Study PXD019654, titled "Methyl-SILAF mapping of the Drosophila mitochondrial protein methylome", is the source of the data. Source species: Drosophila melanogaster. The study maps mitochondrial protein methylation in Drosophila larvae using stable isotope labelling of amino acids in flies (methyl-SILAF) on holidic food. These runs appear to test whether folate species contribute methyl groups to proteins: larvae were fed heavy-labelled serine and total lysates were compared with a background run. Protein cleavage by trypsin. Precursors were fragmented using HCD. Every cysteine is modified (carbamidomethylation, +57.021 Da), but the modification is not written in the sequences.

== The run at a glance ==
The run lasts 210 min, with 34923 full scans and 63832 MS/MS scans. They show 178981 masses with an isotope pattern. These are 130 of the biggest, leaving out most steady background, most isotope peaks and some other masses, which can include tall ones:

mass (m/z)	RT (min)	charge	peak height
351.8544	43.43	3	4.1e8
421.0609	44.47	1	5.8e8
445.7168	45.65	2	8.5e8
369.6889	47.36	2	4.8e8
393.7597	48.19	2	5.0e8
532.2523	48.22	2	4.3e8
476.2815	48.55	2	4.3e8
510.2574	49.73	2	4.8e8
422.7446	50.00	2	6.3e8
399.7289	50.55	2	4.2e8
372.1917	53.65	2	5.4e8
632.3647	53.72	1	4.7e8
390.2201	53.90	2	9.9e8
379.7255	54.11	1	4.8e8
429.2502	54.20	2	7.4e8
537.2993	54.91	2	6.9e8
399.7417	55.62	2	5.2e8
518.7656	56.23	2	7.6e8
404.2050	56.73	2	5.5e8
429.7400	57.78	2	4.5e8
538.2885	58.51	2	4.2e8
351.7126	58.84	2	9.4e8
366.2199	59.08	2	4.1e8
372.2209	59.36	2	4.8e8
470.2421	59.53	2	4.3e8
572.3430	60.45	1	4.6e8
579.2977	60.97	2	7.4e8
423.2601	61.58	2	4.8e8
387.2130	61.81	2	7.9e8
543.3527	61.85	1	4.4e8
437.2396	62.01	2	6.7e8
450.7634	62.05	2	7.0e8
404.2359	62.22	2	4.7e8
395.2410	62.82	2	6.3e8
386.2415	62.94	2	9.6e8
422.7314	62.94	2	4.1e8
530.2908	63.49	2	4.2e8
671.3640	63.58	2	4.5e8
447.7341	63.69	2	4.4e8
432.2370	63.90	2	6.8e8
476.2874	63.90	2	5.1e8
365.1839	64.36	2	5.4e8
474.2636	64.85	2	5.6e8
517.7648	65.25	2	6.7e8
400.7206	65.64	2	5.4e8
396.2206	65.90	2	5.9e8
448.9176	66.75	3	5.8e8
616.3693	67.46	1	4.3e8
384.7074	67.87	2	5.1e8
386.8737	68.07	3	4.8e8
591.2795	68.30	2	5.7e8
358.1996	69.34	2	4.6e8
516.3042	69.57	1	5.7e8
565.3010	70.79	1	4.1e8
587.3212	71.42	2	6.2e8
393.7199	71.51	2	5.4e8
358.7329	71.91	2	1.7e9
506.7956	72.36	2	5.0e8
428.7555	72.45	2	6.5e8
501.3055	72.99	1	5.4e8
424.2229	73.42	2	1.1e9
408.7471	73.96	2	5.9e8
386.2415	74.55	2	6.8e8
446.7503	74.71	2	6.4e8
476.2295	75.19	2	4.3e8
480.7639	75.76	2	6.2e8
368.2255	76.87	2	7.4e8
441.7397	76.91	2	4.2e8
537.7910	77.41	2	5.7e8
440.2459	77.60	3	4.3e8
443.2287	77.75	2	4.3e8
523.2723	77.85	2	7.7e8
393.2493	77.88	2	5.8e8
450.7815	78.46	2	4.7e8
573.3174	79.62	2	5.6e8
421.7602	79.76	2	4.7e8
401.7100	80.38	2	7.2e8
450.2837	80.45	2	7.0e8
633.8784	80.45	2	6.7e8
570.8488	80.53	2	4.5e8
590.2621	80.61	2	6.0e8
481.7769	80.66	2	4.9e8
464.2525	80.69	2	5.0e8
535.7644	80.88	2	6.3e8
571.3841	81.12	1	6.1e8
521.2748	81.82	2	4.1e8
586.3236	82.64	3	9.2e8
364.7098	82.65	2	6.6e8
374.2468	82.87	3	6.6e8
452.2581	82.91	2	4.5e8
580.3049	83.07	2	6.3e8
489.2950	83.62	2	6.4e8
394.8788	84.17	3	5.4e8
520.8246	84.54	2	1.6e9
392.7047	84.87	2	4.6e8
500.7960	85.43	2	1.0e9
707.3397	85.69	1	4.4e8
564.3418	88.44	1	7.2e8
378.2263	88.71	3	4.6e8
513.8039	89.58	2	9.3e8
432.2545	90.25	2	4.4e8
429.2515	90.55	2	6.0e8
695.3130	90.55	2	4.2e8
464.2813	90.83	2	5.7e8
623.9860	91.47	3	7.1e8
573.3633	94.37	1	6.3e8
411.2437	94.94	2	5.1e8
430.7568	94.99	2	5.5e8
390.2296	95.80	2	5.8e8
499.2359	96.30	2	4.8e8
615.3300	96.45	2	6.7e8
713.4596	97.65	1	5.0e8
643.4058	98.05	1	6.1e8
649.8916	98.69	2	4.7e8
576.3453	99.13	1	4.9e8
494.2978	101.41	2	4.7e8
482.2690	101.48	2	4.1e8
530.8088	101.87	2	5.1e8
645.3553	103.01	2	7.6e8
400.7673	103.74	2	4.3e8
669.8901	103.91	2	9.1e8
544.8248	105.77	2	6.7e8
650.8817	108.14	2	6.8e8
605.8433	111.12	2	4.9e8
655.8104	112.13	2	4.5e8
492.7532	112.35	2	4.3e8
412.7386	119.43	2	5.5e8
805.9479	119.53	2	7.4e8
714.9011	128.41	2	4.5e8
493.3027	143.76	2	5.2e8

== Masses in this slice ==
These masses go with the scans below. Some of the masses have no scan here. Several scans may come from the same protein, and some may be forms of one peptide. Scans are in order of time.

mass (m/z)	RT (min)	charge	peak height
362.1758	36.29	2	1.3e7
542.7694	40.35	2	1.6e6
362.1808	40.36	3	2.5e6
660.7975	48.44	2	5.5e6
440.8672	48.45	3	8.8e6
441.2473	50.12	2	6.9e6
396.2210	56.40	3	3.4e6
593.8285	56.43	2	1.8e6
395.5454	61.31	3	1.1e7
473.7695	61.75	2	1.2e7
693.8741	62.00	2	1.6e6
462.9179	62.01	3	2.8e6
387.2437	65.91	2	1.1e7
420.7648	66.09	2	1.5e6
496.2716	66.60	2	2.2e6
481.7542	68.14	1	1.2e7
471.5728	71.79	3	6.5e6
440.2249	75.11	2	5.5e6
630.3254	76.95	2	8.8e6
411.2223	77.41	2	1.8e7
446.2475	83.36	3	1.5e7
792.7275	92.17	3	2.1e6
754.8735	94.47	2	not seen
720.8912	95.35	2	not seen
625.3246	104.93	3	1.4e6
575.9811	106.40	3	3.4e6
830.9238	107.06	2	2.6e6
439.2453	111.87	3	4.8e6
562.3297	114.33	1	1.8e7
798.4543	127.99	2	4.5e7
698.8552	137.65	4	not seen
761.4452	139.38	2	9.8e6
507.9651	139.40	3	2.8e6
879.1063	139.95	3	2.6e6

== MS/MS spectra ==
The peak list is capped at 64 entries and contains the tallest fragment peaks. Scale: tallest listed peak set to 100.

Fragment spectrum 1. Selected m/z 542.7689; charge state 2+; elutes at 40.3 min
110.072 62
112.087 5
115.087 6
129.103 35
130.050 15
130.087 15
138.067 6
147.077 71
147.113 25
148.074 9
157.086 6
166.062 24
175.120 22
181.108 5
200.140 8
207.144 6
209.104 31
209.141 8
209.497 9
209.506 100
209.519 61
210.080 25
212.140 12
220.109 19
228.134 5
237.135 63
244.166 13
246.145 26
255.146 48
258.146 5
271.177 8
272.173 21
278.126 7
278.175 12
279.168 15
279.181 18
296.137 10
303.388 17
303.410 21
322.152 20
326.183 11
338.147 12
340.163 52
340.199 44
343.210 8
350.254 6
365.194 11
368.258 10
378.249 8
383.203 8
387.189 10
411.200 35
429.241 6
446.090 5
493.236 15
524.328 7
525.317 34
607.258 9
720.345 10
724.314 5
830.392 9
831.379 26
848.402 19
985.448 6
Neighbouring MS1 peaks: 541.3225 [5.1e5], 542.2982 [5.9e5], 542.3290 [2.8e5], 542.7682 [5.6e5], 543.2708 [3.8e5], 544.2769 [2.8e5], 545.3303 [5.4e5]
Peptide call: VHQLSDEEK 99%
Peak annotations: 110.072 H immonium, 129.103 y1-H2O, 130.087 y1-NH3, 147.113 y1, 209.141 a2, 237.135 b2, 258.146 y2-H2O, 365.194 b3, 387.189 y3-H2O, 493.236 y8++, 607.258 y5, 720.345 y6, 830.392 y7-H2O, 831.379 y7-NH3, 848.402 y7

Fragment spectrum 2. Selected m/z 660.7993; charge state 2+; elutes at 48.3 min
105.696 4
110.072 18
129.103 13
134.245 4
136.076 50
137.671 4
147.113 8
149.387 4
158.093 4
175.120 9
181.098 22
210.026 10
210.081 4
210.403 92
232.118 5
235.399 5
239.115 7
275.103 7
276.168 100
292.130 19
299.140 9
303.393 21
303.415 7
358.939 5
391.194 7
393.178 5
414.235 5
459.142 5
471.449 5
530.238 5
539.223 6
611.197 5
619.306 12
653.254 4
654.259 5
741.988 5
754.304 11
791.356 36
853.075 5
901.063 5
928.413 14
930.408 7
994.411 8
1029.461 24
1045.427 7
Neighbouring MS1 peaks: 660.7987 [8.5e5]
Peptide call: YQTHGDLDDTR 99%
Peak annotations: 110.072 H immonium, 136.076 Y immonium, 158.093 y1-NH3, 175.120 y1, 239.115 internal TH, 275.103 b2-NH3, 276.168 y2, 292.130 b2, 391.194 y3, 393.178 b3, 530.238 b4, 619.306 y5, 791.356 y7, 928.413 y8, 1029.461 y9, 1045.427 b9

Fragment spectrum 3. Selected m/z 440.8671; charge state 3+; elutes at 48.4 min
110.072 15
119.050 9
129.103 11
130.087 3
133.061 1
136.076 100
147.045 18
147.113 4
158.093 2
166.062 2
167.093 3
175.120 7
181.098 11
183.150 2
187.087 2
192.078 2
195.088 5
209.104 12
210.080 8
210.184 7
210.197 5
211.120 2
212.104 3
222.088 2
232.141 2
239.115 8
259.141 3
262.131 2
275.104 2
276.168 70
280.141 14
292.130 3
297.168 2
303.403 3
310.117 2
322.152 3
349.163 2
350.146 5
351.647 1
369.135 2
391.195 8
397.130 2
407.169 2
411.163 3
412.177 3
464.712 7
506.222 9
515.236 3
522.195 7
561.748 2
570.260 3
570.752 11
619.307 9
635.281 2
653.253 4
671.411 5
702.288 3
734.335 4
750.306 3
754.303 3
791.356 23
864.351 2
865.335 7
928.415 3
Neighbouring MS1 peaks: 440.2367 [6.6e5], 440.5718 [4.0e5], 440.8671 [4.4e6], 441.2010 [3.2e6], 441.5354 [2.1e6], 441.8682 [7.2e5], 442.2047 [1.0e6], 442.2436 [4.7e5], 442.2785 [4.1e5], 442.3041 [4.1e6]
The same neutral mass as scan 2, in a different charge state and at about the same time. The peaks in common include scan 2's b2, y1, y2, y3, y5, y7 and y8.
Peptide call: YQTHGDLDDTR 99%
Peak annotations: 110.072 H immonium, 136.076 Y immonium, 158.093 y1-NH3, 167.093 internal HG-CO, 175.120 y1, 195.088 internal HG, 211.120 internal TH-CO, 239.115 internal TH, 259.141 y2-NH3, 275.104 b2-NH3, 276.168 y2, 292.130 b2, 310.117 internal HGD, 351.647 b6++, 391.195 y3, 411.163 internal THGD, 464.712 y8++, 506.222 y4, 515.236 y9++, 570.260 y10-H2O++, 570.752 y10-NH3++, 619.307 y5, 702.288 b6, 734.335 y6, 791.356 y7, 928.415 y8

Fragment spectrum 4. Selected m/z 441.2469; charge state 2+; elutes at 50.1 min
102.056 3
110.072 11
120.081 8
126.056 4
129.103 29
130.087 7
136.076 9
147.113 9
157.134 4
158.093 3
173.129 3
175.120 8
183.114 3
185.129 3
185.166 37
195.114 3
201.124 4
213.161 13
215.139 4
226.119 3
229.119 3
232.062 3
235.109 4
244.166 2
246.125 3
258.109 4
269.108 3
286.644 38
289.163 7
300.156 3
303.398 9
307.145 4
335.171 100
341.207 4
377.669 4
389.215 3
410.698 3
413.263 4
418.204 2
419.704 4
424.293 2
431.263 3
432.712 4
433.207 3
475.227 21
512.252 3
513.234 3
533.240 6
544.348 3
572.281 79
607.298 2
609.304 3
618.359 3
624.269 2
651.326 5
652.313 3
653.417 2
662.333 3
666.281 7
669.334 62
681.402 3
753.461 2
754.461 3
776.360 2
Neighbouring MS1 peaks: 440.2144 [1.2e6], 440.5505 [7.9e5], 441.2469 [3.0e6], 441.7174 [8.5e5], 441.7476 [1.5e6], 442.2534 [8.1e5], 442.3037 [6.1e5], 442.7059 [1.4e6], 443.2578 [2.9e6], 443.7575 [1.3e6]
Peptide call: IVPPGEGGR 99%
Peak annotations: 102.056 E immonium, 158.093 y1-NH3, 175.120 y1, 185.166 a2, 195.114 internal PP, 213.161 b2, 286.644 y6++, 289.163 y3, 335.171 y7++, 418.204 y4, 475.227 y5, 572.281 y6, 651.326 y7-H2O, 652.313 y7-NH3, 669.334 y7

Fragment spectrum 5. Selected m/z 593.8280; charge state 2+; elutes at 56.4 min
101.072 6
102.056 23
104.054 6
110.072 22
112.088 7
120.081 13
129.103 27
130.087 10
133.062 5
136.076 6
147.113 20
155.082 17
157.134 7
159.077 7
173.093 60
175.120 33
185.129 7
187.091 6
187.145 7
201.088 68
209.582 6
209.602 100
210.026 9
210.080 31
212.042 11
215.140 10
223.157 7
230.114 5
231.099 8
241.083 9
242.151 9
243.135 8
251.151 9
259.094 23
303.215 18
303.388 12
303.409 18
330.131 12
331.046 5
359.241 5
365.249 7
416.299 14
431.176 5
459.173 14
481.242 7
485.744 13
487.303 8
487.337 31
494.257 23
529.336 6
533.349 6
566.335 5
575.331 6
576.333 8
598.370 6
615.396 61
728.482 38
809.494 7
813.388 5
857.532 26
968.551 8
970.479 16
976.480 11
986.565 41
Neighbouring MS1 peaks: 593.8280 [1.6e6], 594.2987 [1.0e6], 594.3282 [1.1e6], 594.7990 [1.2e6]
Peptide call: AEEEIQAIRK 99%
Peak annotations: 101.072 Q immonium, 102.056 E immonium, 112.088 R-NH3 immonium, 129.103 y1-H2O, 130.087 y1-NH3, 147.113 y1, 157.134 internal AI-CO, 173.093 a2, 185.129 internal AI, 201.088 b2, 215.140 internal EI-CO, 231.099 internal EE-CO, 241.083 internal EE-H2O, 242.151 internal IQ, 243.135 internal EI, 259.094 internal EE, 303.215 y2, 330.131 b3, 416.299 y3, 431.176 a4, 459.173 b4, 487.337 y4, 598.370 y5-NH3, 615.396 y5, 728.482 y6, 968.551 y8-H2O, 986.565 y8

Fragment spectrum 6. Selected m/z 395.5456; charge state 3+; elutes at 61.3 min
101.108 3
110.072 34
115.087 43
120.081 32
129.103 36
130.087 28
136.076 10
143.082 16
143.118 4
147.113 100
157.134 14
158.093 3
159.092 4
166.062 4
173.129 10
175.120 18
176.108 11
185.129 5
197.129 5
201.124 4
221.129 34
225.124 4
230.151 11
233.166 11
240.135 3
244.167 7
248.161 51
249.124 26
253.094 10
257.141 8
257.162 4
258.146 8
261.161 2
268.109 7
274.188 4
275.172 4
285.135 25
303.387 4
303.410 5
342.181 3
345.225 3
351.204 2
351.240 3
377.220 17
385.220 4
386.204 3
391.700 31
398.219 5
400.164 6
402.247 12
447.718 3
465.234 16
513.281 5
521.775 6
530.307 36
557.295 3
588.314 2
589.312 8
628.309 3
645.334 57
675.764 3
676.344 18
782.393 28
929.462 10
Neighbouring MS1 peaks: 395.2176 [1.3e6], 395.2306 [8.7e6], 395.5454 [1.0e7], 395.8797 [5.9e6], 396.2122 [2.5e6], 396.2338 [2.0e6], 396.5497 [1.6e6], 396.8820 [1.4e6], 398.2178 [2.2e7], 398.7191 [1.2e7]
Peptide call: AAIFHDQGAVR 99%
Peak annotations: 110.072 H immonium, 115.087 a2, 120.081 F immonium, 143.082 b2, 157.134 internal AI-CO, 158.093 y1-NH3, 175.120 y1, 185.129 internal AI, 233.166 internal IF-CO, 253.094 internal HD, 257.141 y5-NH3++, 257.162 y2-NH3, 261.161 internal IF, 274.188 y2, 285.135 internal FH, 345.225 y3, 385.220 b4-H2O, 391.700 y7++, 398.219 internal IFH, 400.164 internal FHD, 402.247 y4, 465.234 y8++, 513.281 y5-NH3, 521.775 y9++, 530.307 y5, 557.295 y10++, 628.309 y6-NH3, 645.334 y6, 782.393 y7, 929.462 y8

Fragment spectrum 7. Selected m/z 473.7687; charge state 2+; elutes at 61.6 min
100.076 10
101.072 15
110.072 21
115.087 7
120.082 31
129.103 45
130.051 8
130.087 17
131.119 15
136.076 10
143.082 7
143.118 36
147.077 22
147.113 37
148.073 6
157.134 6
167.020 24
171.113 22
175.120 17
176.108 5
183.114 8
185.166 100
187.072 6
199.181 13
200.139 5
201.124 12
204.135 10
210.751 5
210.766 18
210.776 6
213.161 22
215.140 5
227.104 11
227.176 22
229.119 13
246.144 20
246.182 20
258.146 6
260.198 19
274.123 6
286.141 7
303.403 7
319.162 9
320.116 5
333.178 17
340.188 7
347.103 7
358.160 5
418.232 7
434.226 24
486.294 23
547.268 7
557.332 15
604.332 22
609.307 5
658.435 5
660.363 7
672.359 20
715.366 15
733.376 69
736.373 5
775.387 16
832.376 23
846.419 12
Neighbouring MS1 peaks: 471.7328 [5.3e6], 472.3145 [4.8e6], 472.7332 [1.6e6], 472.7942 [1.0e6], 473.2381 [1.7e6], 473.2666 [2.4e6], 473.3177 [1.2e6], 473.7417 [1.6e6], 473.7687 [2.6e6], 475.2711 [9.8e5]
Peptide call: LVEGITGEK picked at isotope +1 99%
Peak annotations: 129.103 y1-H2O, 130.087 y1-NH3, 147.113 y1, 185.166 a2, 213.161 b2, 258.146 y2-H2O, 286.141 internal VEG, 333.178 y3, 434.226 y4, 604.332 y6, 715.366 y7-H2O, 733.376 y7

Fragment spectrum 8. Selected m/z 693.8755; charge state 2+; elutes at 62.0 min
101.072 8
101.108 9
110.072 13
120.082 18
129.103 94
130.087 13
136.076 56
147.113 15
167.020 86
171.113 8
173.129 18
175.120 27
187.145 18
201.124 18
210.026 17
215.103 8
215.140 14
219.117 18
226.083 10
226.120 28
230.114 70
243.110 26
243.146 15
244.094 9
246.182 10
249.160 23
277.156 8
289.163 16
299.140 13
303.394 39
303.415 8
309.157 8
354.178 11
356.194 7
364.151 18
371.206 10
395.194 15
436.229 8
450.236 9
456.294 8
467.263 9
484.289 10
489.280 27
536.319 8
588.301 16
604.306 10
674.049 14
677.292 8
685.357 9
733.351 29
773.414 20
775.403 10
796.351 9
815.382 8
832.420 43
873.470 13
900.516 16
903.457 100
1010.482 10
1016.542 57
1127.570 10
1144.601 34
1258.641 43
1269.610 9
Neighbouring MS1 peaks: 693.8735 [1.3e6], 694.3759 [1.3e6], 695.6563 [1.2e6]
Peptide call: KNQIAVEDNSLR 99%
Peak annotations: 101.072 Q immonium, 101.108 a1, 175.120 y1, 226.120 b2-NH3, 243.146 b2, 354.178 b3-NH3, 356.194 internal NQI, 371.206 b3, 456.294 a4, 467.263 b4-NH3, 484.289 b4, 489.280 y4, 604.306 y5, 685.357 precursor-NH3++, 733.351 y6, 832.420 y7, 903.457 y8, 1016.542 y9, 1127.570 y10-NH3, 1144.601 y10, 1258.641 y11

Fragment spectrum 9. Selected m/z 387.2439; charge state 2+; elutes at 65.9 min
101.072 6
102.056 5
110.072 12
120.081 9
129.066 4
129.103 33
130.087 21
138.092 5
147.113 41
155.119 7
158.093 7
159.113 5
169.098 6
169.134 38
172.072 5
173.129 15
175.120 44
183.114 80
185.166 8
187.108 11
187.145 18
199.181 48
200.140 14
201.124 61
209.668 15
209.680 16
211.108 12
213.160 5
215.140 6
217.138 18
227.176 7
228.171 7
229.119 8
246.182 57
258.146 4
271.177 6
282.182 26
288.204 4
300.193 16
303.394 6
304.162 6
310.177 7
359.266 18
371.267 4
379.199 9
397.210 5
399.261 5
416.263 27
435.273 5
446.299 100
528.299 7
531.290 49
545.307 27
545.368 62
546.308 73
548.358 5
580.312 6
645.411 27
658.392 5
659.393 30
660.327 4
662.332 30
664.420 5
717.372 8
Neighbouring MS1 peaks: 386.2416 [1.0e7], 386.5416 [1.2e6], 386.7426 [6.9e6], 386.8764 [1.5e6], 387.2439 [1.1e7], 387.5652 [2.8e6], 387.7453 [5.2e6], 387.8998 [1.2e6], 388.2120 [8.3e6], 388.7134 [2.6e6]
Peptide call: EVVSIVK 95%
Peak annotations: 102.056 a1, 129.103 y1-H2O, 130.087 y1-NH3, 147.113 y1, 201.124 a2, 211.108 b2-H2O, 215.140 y4-NH3++, 228.171 y2-H2O, 229.119 b2, 246.182 y2, 300.193 a3, 310.177 b3-H2O, 359.266 y3, 397.210 b4-H2O, 399.261 internal VVSI, 446.299 y4, 545.368 y5

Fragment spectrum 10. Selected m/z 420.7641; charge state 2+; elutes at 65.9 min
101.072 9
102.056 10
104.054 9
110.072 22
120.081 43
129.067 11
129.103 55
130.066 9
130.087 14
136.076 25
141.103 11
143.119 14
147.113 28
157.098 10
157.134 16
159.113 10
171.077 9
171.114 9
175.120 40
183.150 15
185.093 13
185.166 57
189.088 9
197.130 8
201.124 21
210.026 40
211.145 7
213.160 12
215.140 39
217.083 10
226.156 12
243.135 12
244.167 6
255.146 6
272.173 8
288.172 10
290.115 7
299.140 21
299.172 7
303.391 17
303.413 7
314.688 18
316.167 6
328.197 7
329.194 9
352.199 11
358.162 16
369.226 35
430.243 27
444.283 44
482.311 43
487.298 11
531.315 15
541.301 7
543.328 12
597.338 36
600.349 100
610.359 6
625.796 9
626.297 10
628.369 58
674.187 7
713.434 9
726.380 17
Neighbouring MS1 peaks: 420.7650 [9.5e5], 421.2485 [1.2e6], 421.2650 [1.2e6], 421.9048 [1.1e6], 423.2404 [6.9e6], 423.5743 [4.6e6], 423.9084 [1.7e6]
Peptide call: LVPSPSIK 98%
Peak annotations: 129.103 y1-H2O, 130.087 y1-NH3, 147.113 y1, 185.166 a2, 213.160 b2, 314.688 y6++, 444.283 y4, 531.315 y5, 610.359 y6-H2O, 628.369 y6

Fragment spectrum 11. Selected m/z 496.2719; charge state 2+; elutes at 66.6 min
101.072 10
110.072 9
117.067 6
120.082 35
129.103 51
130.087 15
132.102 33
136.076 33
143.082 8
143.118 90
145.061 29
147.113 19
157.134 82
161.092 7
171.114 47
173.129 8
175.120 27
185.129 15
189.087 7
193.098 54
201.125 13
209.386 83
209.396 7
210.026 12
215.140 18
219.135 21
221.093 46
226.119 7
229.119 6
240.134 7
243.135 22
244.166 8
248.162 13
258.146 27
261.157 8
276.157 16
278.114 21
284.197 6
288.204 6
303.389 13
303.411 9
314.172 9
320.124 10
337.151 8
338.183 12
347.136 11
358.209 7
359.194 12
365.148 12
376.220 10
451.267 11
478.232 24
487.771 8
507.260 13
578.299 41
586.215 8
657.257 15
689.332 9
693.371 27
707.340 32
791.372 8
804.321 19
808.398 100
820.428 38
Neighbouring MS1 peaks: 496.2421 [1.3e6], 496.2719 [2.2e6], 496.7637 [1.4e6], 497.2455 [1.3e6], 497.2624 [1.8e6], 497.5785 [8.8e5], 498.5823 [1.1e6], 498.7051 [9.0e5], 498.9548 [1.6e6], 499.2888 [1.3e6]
Peptide call: AVLEAMQTK picked at isotope +1 99%
Peak annotations: 101.072 Q immonium, 129.103 y1-H2O, 130.087 y1-NH3, 143.118 a2, 147.113 y1, 171.114 b2, 248.162 y2, 284.197 b3, 314.172 internal LEA, 358.209 y3-H2O, 359.194 y3-NH3, 376.220 y3, 507.260 y4, 578.299 y5, 689.332 y6-H2O, 707.340 y6, 820.428 y7

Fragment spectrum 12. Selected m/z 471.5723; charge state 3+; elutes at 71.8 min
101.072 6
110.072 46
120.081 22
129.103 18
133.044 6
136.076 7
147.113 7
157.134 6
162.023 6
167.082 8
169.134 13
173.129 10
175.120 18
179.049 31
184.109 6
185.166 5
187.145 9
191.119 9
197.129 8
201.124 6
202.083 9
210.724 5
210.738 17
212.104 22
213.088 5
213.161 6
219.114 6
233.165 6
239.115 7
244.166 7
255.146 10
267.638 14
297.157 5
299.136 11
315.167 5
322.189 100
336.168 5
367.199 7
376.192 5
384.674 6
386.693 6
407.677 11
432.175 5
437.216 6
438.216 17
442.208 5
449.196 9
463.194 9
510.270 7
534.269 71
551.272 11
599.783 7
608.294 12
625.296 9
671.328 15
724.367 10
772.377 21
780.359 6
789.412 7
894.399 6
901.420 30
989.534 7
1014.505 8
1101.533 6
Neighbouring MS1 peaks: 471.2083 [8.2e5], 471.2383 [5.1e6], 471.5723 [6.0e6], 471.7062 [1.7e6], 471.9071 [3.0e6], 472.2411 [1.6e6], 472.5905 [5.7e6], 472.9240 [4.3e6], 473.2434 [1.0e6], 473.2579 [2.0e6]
Peptide call: VPNSIETHPDFR picked at isotope +1 99%
Peak annotations: 110.072 H immonium, 120.081 F immonium, 169.134 a2, 173.129 internal SI-CO, 175.120 y1, 184.109 internal PN-CO, 197.129 b2, 201.124 internal SI, 202.083 internal NS, 212.104 internal PN, 213.088 internal PD, 219.114 y3++, 239.115 internal TH, 267.638 y4++, 297.157 internal NSI-H2O, 299.136 internal PNS, 315.167 internal NSI, 322.189 y2, 336.168 y5++, 386.693 y6++, 437.216 y3, 438.216 y11+++, 442.208 y7-H2O++, 534.269 y4, 551.272 y9++, 599.783 y10-NH3++, 608.294 y10++, 671.328 y5, 772.377 y6, 901.420 y7, 1014.505 y8, 1101.533 y9

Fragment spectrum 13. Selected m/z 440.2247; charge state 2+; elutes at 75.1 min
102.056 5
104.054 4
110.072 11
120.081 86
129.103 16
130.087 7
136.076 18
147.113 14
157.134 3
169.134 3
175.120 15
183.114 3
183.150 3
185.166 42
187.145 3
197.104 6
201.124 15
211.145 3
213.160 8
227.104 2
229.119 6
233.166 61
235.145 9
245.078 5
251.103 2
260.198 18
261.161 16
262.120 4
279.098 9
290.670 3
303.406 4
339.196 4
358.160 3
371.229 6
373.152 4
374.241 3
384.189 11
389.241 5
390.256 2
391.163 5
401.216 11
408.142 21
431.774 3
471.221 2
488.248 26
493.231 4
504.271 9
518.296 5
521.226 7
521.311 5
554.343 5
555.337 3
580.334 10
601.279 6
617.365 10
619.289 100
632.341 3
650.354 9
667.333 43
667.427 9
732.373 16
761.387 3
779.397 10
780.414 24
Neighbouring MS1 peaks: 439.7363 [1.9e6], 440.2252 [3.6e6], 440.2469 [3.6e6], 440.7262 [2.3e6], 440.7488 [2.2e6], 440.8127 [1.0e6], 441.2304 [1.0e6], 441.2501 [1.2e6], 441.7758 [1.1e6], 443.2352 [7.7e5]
Peptide call: FLMSPER 98%
Peak annotations: 102.056 E immonium, 104.054 M immonium, 120.081 F immonium, 175.120 y1, 227.104 internal PE, 233.166 a2, 261.161 b2, 384.189 y3-NH3, 401.216 y3, 471.221 y4-NH3, 488.248 y4, 601.279 y5-H2O, 619.289 y5, 732.373 y6
Further peaks fit a co-eluting peptide: VEEFNLK (2+), giving 147.113 y1, 229.119 b2, 260.198 y2, 358.160 b3, 374.241 y3, 521.311 y4, 650.354 y5, 779.397 y6

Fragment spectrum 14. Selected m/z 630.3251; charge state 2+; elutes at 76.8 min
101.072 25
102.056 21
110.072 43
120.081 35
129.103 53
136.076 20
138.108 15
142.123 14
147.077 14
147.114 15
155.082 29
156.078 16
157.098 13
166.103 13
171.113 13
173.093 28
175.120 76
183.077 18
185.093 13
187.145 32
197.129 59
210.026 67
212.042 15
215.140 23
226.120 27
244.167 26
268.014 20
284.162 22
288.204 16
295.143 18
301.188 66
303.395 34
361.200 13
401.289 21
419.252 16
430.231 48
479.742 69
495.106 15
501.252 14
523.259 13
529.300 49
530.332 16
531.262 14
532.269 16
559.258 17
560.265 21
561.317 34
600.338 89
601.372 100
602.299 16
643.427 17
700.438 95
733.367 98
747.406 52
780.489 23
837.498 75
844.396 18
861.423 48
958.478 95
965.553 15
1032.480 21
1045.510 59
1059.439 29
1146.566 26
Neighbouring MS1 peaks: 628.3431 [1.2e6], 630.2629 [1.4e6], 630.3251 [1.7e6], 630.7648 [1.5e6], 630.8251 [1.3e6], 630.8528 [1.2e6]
Peptide call: ITSPQGDTVWR 99%
Peak annotations: 101.072 Q immonium, 175.120 y1, 187.145 a2, 197.129 b2-H2O, 215.140 b2, 284.162 b3-H2O, 361.200 y2, 479.742 y8++, 523.259 y9++, 561.317 y4, 733.367 y6, 844.396 y7-NH3, 861.423 y7, 958.478 y8, 1045.510 y9, 1146.566 y10

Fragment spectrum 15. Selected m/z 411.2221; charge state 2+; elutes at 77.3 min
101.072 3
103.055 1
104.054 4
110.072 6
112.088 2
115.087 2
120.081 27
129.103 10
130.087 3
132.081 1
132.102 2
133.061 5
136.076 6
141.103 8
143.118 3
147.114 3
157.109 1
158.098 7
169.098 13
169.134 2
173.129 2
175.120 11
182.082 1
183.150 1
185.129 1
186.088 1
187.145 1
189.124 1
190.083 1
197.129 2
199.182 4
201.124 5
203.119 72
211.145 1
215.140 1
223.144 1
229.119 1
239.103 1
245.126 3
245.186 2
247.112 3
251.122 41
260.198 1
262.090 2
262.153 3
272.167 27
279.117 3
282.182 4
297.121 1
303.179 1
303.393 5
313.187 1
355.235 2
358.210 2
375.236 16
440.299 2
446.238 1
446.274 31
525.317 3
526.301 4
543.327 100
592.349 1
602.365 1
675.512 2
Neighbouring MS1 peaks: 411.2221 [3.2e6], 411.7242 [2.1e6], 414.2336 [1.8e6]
Peptide call: FMPALSR 99%
Peak annotations: 104.054 M immonium, 112.088 R-NH3 immonium, 120.081 F immonium, 141.103 internal PA-CO, 157.109 y1-H2O, 169.098 internal PA, 173.129 internal LS-CO, 175.120 y1, 185.129 internal AL, 201.124 internal LS, 245.126 y2-NH3, 251.122 a2, 262.153 y2, 272.167 y5++, 279.117 b2, 282.182 internal PAL, 358.210 y3-NH3, 375.236 y3, 446.274 y4, 525.317 y5-H2O, 526.301 y5-NH3, 543.327 y5

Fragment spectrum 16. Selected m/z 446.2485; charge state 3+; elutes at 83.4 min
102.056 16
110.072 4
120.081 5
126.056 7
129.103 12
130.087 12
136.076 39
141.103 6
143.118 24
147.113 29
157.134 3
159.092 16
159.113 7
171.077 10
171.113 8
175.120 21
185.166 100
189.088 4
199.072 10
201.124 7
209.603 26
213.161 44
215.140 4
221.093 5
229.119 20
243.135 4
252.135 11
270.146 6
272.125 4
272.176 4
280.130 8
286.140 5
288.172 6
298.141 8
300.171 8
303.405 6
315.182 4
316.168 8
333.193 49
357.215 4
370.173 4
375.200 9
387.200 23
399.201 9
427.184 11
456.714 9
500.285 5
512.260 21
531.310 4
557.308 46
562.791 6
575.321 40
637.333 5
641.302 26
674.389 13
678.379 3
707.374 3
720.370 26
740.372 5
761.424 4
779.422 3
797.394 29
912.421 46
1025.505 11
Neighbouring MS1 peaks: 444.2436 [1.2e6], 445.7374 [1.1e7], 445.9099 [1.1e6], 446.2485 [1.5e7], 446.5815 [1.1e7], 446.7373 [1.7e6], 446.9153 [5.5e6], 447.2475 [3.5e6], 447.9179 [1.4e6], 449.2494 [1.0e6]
Peptide call: VLVLDGVEHAER 99%
Peak annotations: 102.056 E immonium, 110.072 H immonium, 175.120 y1, 185.166 a2, 213.161 b2, 272.125 internal DGV, 286.140 internal LDG, 375.200 y3, 399.201 y7++, 456.714 y8++, 512.260 y4, 562.791 y10++, 641.302 y5, 740.372 y6, 797.394 y7, 912.421 y8, 1025.505 y9

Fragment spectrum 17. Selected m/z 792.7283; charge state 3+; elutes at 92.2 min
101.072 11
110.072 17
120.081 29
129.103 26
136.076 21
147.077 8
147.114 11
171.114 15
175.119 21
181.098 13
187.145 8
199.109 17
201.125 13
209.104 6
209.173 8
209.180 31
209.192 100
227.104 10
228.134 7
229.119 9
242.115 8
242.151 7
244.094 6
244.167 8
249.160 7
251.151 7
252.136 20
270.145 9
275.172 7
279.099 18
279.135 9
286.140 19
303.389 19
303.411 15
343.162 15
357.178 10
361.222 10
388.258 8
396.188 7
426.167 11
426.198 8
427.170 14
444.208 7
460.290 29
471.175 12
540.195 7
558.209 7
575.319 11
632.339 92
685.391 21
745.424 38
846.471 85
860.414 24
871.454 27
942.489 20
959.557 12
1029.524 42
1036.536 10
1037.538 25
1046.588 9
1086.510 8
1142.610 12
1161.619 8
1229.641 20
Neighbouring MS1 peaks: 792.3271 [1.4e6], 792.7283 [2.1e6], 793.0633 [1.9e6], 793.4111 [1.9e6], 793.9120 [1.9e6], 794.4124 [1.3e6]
Peptide call: ASTTAGKDQPEEDSLTIGDVSVR 99%
Peak annotations: 101.072 Q immonium, 175.119 y1, 242.115 b3-H2O, 286.140 internal IGD, 343.162 b4-H2O, 361.222 y3, 460.290 y4, 471.175 internal PEED, 558.209 internal PEEDS, 575.319 y5, 632.339 y6, 745.424 y7, 846.471 y8, 860.414 b9, 959.557 y9, 1046.588 y10, 1086.510 b11, 1161.619 y11

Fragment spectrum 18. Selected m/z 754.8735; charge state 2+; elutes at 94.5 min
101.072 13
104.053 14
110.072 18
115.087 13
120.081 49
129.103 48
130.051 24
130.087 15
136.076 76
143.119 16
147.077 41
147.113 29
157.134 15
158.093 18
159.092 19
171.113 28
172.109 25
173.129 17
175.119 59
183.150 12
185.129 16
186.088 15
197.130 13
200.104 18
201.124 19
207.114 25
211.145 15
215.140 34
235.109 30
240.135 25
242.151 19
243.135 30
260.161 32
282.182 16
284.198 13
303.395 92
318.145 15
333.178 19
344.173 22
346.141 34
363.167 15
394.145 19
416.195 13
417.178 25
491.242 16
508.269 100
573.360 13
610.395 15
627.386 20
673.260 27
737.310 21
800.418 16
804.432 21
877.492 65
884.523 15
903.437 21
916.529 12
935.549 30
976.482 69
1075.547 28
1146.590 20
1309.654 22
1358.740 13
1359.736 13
Peptide call: QAYAVGDVCLVGEK 90%
Peak annotations: 101.072 a1, 129.103 y1-H2O, 130.087 y1-NH3, 136.076 Y immonium, 147.113 y1, 172.109 a2, 200.104 b2, 333.178 y3, 346.141 b3-NH3, 363.167 b3, 416.195 b4-H2O, 417.178 b4-NH3, 804.432 y7, 976.482 y9, 1075.547 y10, 1146.590 y11, 1309.654 y12

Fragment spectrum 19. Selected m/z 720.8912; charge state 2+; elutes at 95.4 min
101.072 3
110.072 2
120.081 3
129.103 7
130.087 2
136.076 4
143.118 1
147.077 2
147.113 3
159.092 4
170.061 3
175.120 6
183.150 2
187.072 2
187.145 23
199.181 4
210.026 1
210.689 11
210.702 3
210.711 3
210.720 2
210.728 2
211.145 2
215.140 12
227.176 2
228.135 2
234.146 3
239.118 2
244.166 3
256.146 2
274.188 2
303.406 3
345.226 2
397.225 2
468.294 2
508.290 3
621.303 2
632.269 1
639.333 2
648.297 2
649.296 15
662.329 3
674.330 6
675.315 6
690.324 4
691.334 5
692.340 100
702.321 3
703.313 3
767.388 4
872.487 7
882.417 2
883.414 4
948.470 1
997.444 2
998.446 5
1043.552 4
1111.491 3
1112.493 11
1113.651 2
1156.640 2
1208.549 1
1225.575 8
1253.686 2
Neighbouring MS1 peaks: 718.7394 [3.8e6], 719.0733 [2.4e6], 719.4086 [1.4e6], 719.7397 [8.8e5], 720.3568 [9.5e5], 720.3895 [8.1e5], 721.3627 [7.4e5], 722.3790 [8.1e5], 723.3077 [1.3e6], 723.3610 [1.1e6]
Peptide call: WPLGNPTQAQLSK picked at isotope +1 90%
Peak annotations: 101.072 Q immonium, 129.103 y1-H2O, 130.087 y1-NH3, 147.113 y1, 159.092 W immonium, 234.146 y2, 256.146 a2, 397.225 b3, 872.487 y8, 1043.552 y10, 1156.640 y11, 1253.686 y12

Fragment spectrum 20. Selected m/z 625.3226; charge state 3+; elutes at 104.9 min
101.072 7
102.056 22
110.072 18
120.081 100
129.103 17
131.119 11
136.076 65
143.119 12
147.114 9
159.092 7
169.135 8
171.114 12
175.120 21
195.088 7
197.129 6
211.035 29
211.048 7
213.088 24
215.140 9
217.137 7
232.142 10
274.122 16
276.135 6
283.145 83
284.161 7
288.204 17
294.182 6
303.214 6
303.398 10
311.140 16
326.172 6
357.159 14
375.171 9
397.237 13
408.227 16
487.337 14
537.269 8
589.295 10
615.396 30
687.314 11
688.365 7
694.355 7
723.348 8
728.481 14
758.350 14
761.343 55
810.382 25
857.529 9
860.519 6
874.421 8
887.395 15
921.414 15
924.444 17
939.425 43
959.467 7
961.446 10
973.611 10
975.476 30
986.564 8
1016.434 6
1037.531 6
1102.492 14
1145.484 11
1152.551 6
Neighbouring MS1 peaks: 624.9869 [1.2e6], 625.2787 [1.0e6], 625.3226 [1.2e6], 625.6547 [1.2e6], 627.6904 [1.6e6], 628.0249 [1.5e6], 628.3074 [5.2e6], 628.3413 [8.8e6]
Peptide call: HGIESYAEEEIQAIRK picked at isotope +1 99%
Peak annotations: 101.072 Q immonium, 102.056 E immonium, 110.072 H immonium, 129.103 y1-H2O, 136.076 Y immonium, 147.114 y1, 195.088 b2, 303.214 y2, 487.337 y4, 615.396 y5, 687.314 b6, 728.481 y6, 758.350 b7, 857.529 y7, 887.395 b8, 986.564 y8, 1016.434 b9, 1145.484 b10

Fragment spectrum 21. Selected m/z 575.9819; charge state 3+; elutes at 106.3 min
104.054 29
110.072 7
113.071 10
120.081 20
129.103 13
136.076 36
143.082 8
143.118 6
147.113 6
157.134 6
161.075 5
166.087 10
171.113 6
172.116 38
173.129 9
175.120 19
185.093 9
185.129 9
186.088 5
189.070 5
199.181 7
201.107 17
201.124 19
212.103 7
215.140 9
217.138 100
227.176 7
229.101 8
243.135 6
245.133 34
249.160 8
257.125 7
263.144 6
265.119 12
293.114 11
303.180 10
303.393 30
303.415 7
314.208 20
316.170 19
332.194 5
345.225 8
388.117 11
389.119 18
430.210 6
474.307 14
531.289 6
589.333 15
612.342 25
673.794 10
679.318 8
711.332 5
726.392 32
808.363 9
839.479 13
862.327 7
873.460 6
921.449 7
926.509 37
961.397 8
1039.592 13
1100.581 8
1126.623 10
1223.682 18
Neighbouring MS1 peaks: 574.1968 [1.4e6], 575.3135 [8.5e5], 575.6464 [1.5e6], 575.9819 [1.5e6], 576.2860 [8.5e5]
Peptide call: MLAANPSLSLHDVISR picked at isotope +2 99%
Peak annotations: 104.054 M immonium, 110.072 H immonium, 143.082 internal AA, 157.134 internal LA-CO, 173.129 internal SL-CO, 175.120 y1, 185.093 internal PS, 185.129 internal LA, 186.088 internal AN, 201.124 internal SL, 212.103 internal NP, 217.138 a2, 245.133 b2, 257.125 internal AAN, 314.208 internal LSL, 316.170 b3, 474.307 y4, 589.333 y5, 612.342 y11++, 726.392 y6, 839.479 y7, 926.509 y8, 1039.592 y9, 1126.623 y10, 1223.682 y11

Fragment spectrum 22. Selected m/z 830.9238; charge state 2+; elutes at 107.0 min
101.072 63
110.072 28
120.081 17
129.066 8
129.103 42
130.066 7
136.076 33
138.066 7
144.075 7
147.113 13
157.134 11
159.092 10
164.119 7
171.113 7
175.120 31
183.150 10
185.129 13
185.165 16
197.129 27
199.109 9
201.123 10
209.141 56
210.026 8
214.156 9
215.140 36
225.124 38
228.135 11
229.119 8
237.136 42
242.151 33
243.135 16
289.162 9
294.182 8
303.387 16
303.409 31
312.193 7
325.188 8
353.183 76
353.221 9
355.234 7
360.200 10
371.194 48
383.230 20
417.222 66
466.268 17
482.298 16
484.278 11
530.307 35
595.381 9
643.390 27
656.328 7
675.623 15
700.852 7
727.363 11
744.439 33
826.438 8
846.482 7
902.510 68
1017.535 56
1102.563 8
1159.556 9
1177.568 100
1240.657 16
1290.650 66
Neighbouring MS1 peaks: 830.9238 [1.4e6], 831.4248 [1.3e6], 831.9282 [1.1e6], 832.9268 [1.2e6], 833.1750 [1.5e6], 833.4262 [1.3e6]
Peptide call: ELQLCDGTTLLGANR 99%
Peak annotations: 101.072 Q immonium, 129.066 internal GA, 171.113 internal LG, 175.120 y1, 214.156 internal LQ-CO, 215.140 a2, 225.124 b2-H2O, 242.151 internal LQ, 243.135 b2, 289.162 y2, 353.183 b3-H2O, 355.234 internal LQL, 360.200 y3, 371.194 b3, 417.222 y4, 466.268 b4-H2O, 484.278 b4, 530.307 y5, 643.390 y6, 700.852 y13-H2O++, 744.439 y7, 902.510 y9, 1017.535 y10, 1159.556 y11-H2O, 1177.568 y11, 1290.650 y12

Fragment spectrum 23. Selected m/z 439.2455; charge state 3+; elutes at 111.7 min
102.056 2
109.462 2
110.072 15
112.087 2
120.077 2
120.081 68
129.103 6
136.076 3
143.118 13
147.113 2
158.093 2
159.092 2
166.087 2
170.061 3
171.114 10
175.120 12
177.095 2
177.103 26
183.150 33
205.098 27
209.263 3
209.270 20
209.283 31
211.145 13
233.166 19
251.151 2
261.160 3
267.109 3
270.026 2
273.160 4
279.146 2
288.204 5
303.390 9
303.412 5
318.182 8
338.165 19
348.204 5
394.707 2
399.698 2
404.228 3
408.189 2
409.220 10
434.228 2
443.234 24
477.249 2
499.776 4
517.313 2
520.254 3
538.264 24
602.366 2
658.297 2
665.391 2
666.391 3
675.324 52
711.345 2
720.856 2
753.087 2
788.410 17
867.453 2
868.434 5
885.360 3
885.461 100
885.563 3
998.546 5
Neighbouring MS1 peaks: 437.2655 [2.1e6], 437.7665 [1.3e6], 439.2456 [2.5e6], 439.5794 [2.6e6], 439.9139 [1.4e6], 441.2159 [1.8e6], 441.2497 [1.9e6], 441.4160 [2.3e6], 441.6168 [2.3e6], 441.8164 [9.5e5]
Peptide call: LGFLPIHESFR 99%
Peak annotations: 102.056 E immonium, 110.072 H immonium, 112.087 R-NH3 immonium, 120.081 F immonium, 143.118 a2, 158.093 y1-NH3, 171.114 b2, 175.120 y1, 177.103 internal GF-CO, 183.150 internal LP-CO, 205.098 internal GF, 211.145 internal LP, 233.166 internal FL-CO, 251.151 internal IH, 261.160 internal FL, 267.109 internal HE, 318.182 b3, 338.165 y5++, 348.204 internal PIH, 394.707 y6++, 409.220 y3, 434.228 y7-H2O++, 443.234 y7++, 477.249 internal PIHE, 499.776 y8++, 520.254 y4-H2O, 538.264 y4, 658.297 y5-NH3, 675.324 y5, 711.345 internal PIHESF, 788.410 y6, 867.453 y7-H2O, 868.434 y7-NH3, 885.461 y7, 998.546 y8

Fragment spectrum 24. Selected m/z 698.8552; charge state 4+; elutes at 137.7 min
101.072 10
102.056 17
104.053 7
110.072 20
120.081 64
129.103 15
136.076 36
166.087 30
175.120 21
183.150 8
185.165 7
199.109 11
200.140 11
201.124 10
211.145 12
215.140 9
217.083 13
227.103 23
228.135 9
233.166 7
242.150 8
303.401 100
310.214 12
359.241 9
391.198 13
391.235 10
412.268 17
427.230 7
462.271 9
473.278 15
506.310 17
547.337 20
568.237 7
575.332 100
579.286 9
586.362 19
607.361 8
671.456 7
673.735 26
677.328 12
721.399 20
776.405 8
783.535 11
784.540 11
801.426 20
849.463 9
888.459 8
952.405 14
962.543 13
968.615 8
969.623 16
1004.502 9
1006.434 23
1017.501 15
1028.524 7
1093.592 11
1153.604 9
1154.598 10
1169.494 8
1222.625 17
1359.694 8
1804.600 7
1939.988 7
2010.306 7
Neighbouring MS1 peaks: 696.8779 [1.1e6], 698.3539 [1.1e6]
Peptide call: RLAAYPESELSDVHEMLQNTFLAR picked at isotope +2 99%
Peak annotations: 101.072 Q immonium, 102.056 E immonium, 104.053 M immonium, 110.072 H immonium, 120.081 F immonium, 136.076 Y immonium, 175.120 y1, 199.109 internal PE-CO, 201.124 internal LS, 217.083 internal ES, 227.103 internal PE, 242.150 internal LQ, 359.241 y3, 412.268 b4, 506.310 y4, 547.337 a5, 575.332 b5, 607.361 y5, 721.399 y6, 801.426 b7, 849.463 y7, 888.459 b8, 962.543 y8, 1017.501 b9, 1093.592 y9, 1222.625 y10, 1359.694 y11

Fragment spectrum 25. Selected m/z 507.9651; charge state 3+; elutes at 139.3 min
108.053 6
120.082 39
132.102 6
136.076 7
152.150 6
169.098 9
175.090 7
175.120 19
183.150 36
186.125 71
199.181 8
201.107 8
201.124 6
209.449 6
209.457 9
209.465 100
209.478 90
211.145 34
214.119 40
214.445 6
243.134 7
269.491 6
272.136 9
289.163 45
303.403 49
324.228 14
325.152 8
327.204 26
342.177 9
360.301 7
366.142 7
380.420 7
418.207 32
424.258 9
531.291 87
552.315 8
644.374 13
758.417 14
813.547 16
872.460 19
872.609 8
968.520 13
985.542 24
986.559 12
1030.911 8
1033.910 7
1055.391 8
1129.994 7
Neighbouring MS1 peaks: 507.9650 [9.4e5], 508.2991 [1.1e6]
Peptide call: NVLPILNNLLENR 99%
Peak annotations: 175.120 y1, 183.150 internal LP-CO, 186.125 a2, 211.145 internal LP, 214.119 b2, 243.134 internal LE, 272.136 y2-NH3, 289.163 y2, 324.228 internal LPI, 327.204 b3, 342.177 internal LNN, 418.207 y3, 424.258 b4, 531.291 y4, 552.315 internal PILNN, 644.374 y5, 758.417 y6, 872.460 y7, 968.520 y8-NH3, 985.542 y8

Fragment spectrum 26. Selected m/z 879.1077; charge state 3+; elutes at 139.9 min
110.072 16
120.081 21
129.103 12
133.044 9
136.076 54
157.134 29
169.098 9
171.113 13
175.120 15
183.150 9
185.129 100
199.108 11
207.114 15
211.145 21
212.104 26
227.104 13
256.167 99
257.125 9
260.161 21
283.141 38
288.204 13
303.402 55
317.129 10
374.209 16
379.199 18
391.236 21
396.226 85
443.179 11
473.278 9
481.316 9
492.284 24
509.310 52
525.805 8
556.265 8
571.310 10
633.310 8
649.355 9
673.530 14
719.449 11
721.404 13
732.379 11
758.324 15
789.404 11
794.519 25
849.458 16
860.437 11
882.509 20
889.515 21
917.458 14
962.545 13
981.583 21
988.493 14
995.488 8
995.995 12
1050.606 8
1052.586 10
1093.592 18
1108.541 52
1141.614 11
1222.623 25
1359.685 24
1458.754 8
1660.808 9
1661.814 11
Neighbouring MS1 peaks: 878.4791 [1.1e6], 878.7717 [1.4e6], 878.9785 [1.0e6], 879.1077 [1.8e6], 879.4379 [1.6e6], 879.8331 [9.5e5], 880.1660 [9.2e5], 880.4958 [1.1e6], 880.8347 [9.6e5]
Peptide call: LAAYPESELSDVHEMLQNTFLAR picked at isotope +1 99%
Peak annotations: 110.072 H immonium, 120.081 F immonium, 136.076 Y immonium, 157.134 a2, 175.120 y1, 185.129 b2, 256.167 b3, 443.179 internal PESE, 556.265 internal PESEL, 721.404 y6, 849.458 y7, 962.545 y8, 995.488 y17++, 995.995 y17++ 13C, 1093.592 y9, 1108.541 y19++, 1222.623 y10, 1359.685 y11, 1458.754 y12, 1660.808 y14, 1661.814 y14 13C

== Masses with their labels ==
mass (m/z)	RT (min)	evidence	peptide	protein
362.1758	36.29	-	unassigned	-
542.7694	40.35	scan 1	VHQLSDEEK	c12.2
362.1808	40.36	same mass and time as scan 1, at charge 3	VHQLSDEEK	c12.2
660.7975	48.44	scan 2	YQTHGDLDDTR	c12.2
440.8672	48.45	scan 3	YQTHGDLDDTR	c12.2
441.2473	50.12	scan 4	IVPPGEGGR	c12.2
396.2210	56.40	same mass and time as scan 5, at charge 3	AEEEIQAIRK	c12.2
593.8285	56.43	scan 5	AEEEIQAIRK	c12.2
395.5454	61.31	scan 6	AAIFHDQGAVR	c12.2
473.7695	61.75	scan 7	LVEGITGEK picked at isotope +1	c12.2
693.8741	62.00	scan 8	KNQIAVEDNSLR	c12.2
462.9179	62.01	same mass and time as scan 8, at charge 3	KNQIAVEDNSLR	c12.2
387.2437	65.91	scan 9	EVVSIVK	c12.2
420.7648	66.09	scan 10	LVPSPSIK	c12.2
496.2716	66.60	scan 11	AVLEAMQTK picked at isotope +1	c12.2
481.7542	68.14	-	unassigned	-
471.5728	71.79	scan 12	VPNSIETHPDFR picked at isotope +1	c12.2
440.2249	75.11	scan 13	FLMSPER	c12.2
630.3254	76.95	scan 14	ITSPQGDTVWR	c12.2
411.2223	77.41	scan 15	FMPALSR	c12.2
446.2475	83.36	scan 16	VLVLDGVEHAER	c12.2
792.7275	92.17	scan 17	ASTTAGKDQPEEDSLTIGDVSVR	c12.2
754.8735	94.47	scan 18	QAYAVGDVCLVGEK	c12.2
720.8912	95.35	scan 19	WPLGNPTQAQLSK picked at isotope +1	c12.2
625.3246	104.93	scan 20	HGIESYAEEEIQAIRK picked at isotope +1	c12.2
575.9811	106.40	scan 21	MLAANPSLSLHDVISR picked at isotope +2	c12.2
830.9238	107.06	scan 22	ELQLCDGTTLLGANR	c12.2
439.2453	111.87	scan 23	LGFLPIHESFR	c12.2
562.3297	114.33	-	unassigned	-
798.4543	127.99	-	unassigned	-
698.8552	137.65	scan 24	RLAAYPESELSDVHEMLQNTFLAR picked at isotope +2	c12.2
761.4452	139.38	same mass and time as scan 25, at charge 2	NVLPILNNLLENR	c12.2
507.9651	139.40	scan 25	NVLPILNNLLENR	c12.2
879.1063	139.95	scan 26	LAAYPESELSDVHEMLQNTFLAR picked at isotope +1	c12.2

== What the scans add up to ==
- Scans 1, 2, 3, 4, 5, 6, 7, 8, 9, 10, 11, 12, 13, 14, 15, 16, 17, 18, 19, 20, 21, 22, 23, 24, 25 and 26: 25 peptides of von Willebrand factor A domain-containing protein 8 (c12.2, Q9W347). These scans cover residues 28-50, 145-155, 162-186, 195-201, 313-328, 355-362, 412-425, 463-473, 511-525, 542-552, 643-673, 696-707, 713-725, 854-874, 955-961, 999-1014, 1078-1086, 1138-1146 and 1155-1174 of its 1386 residues.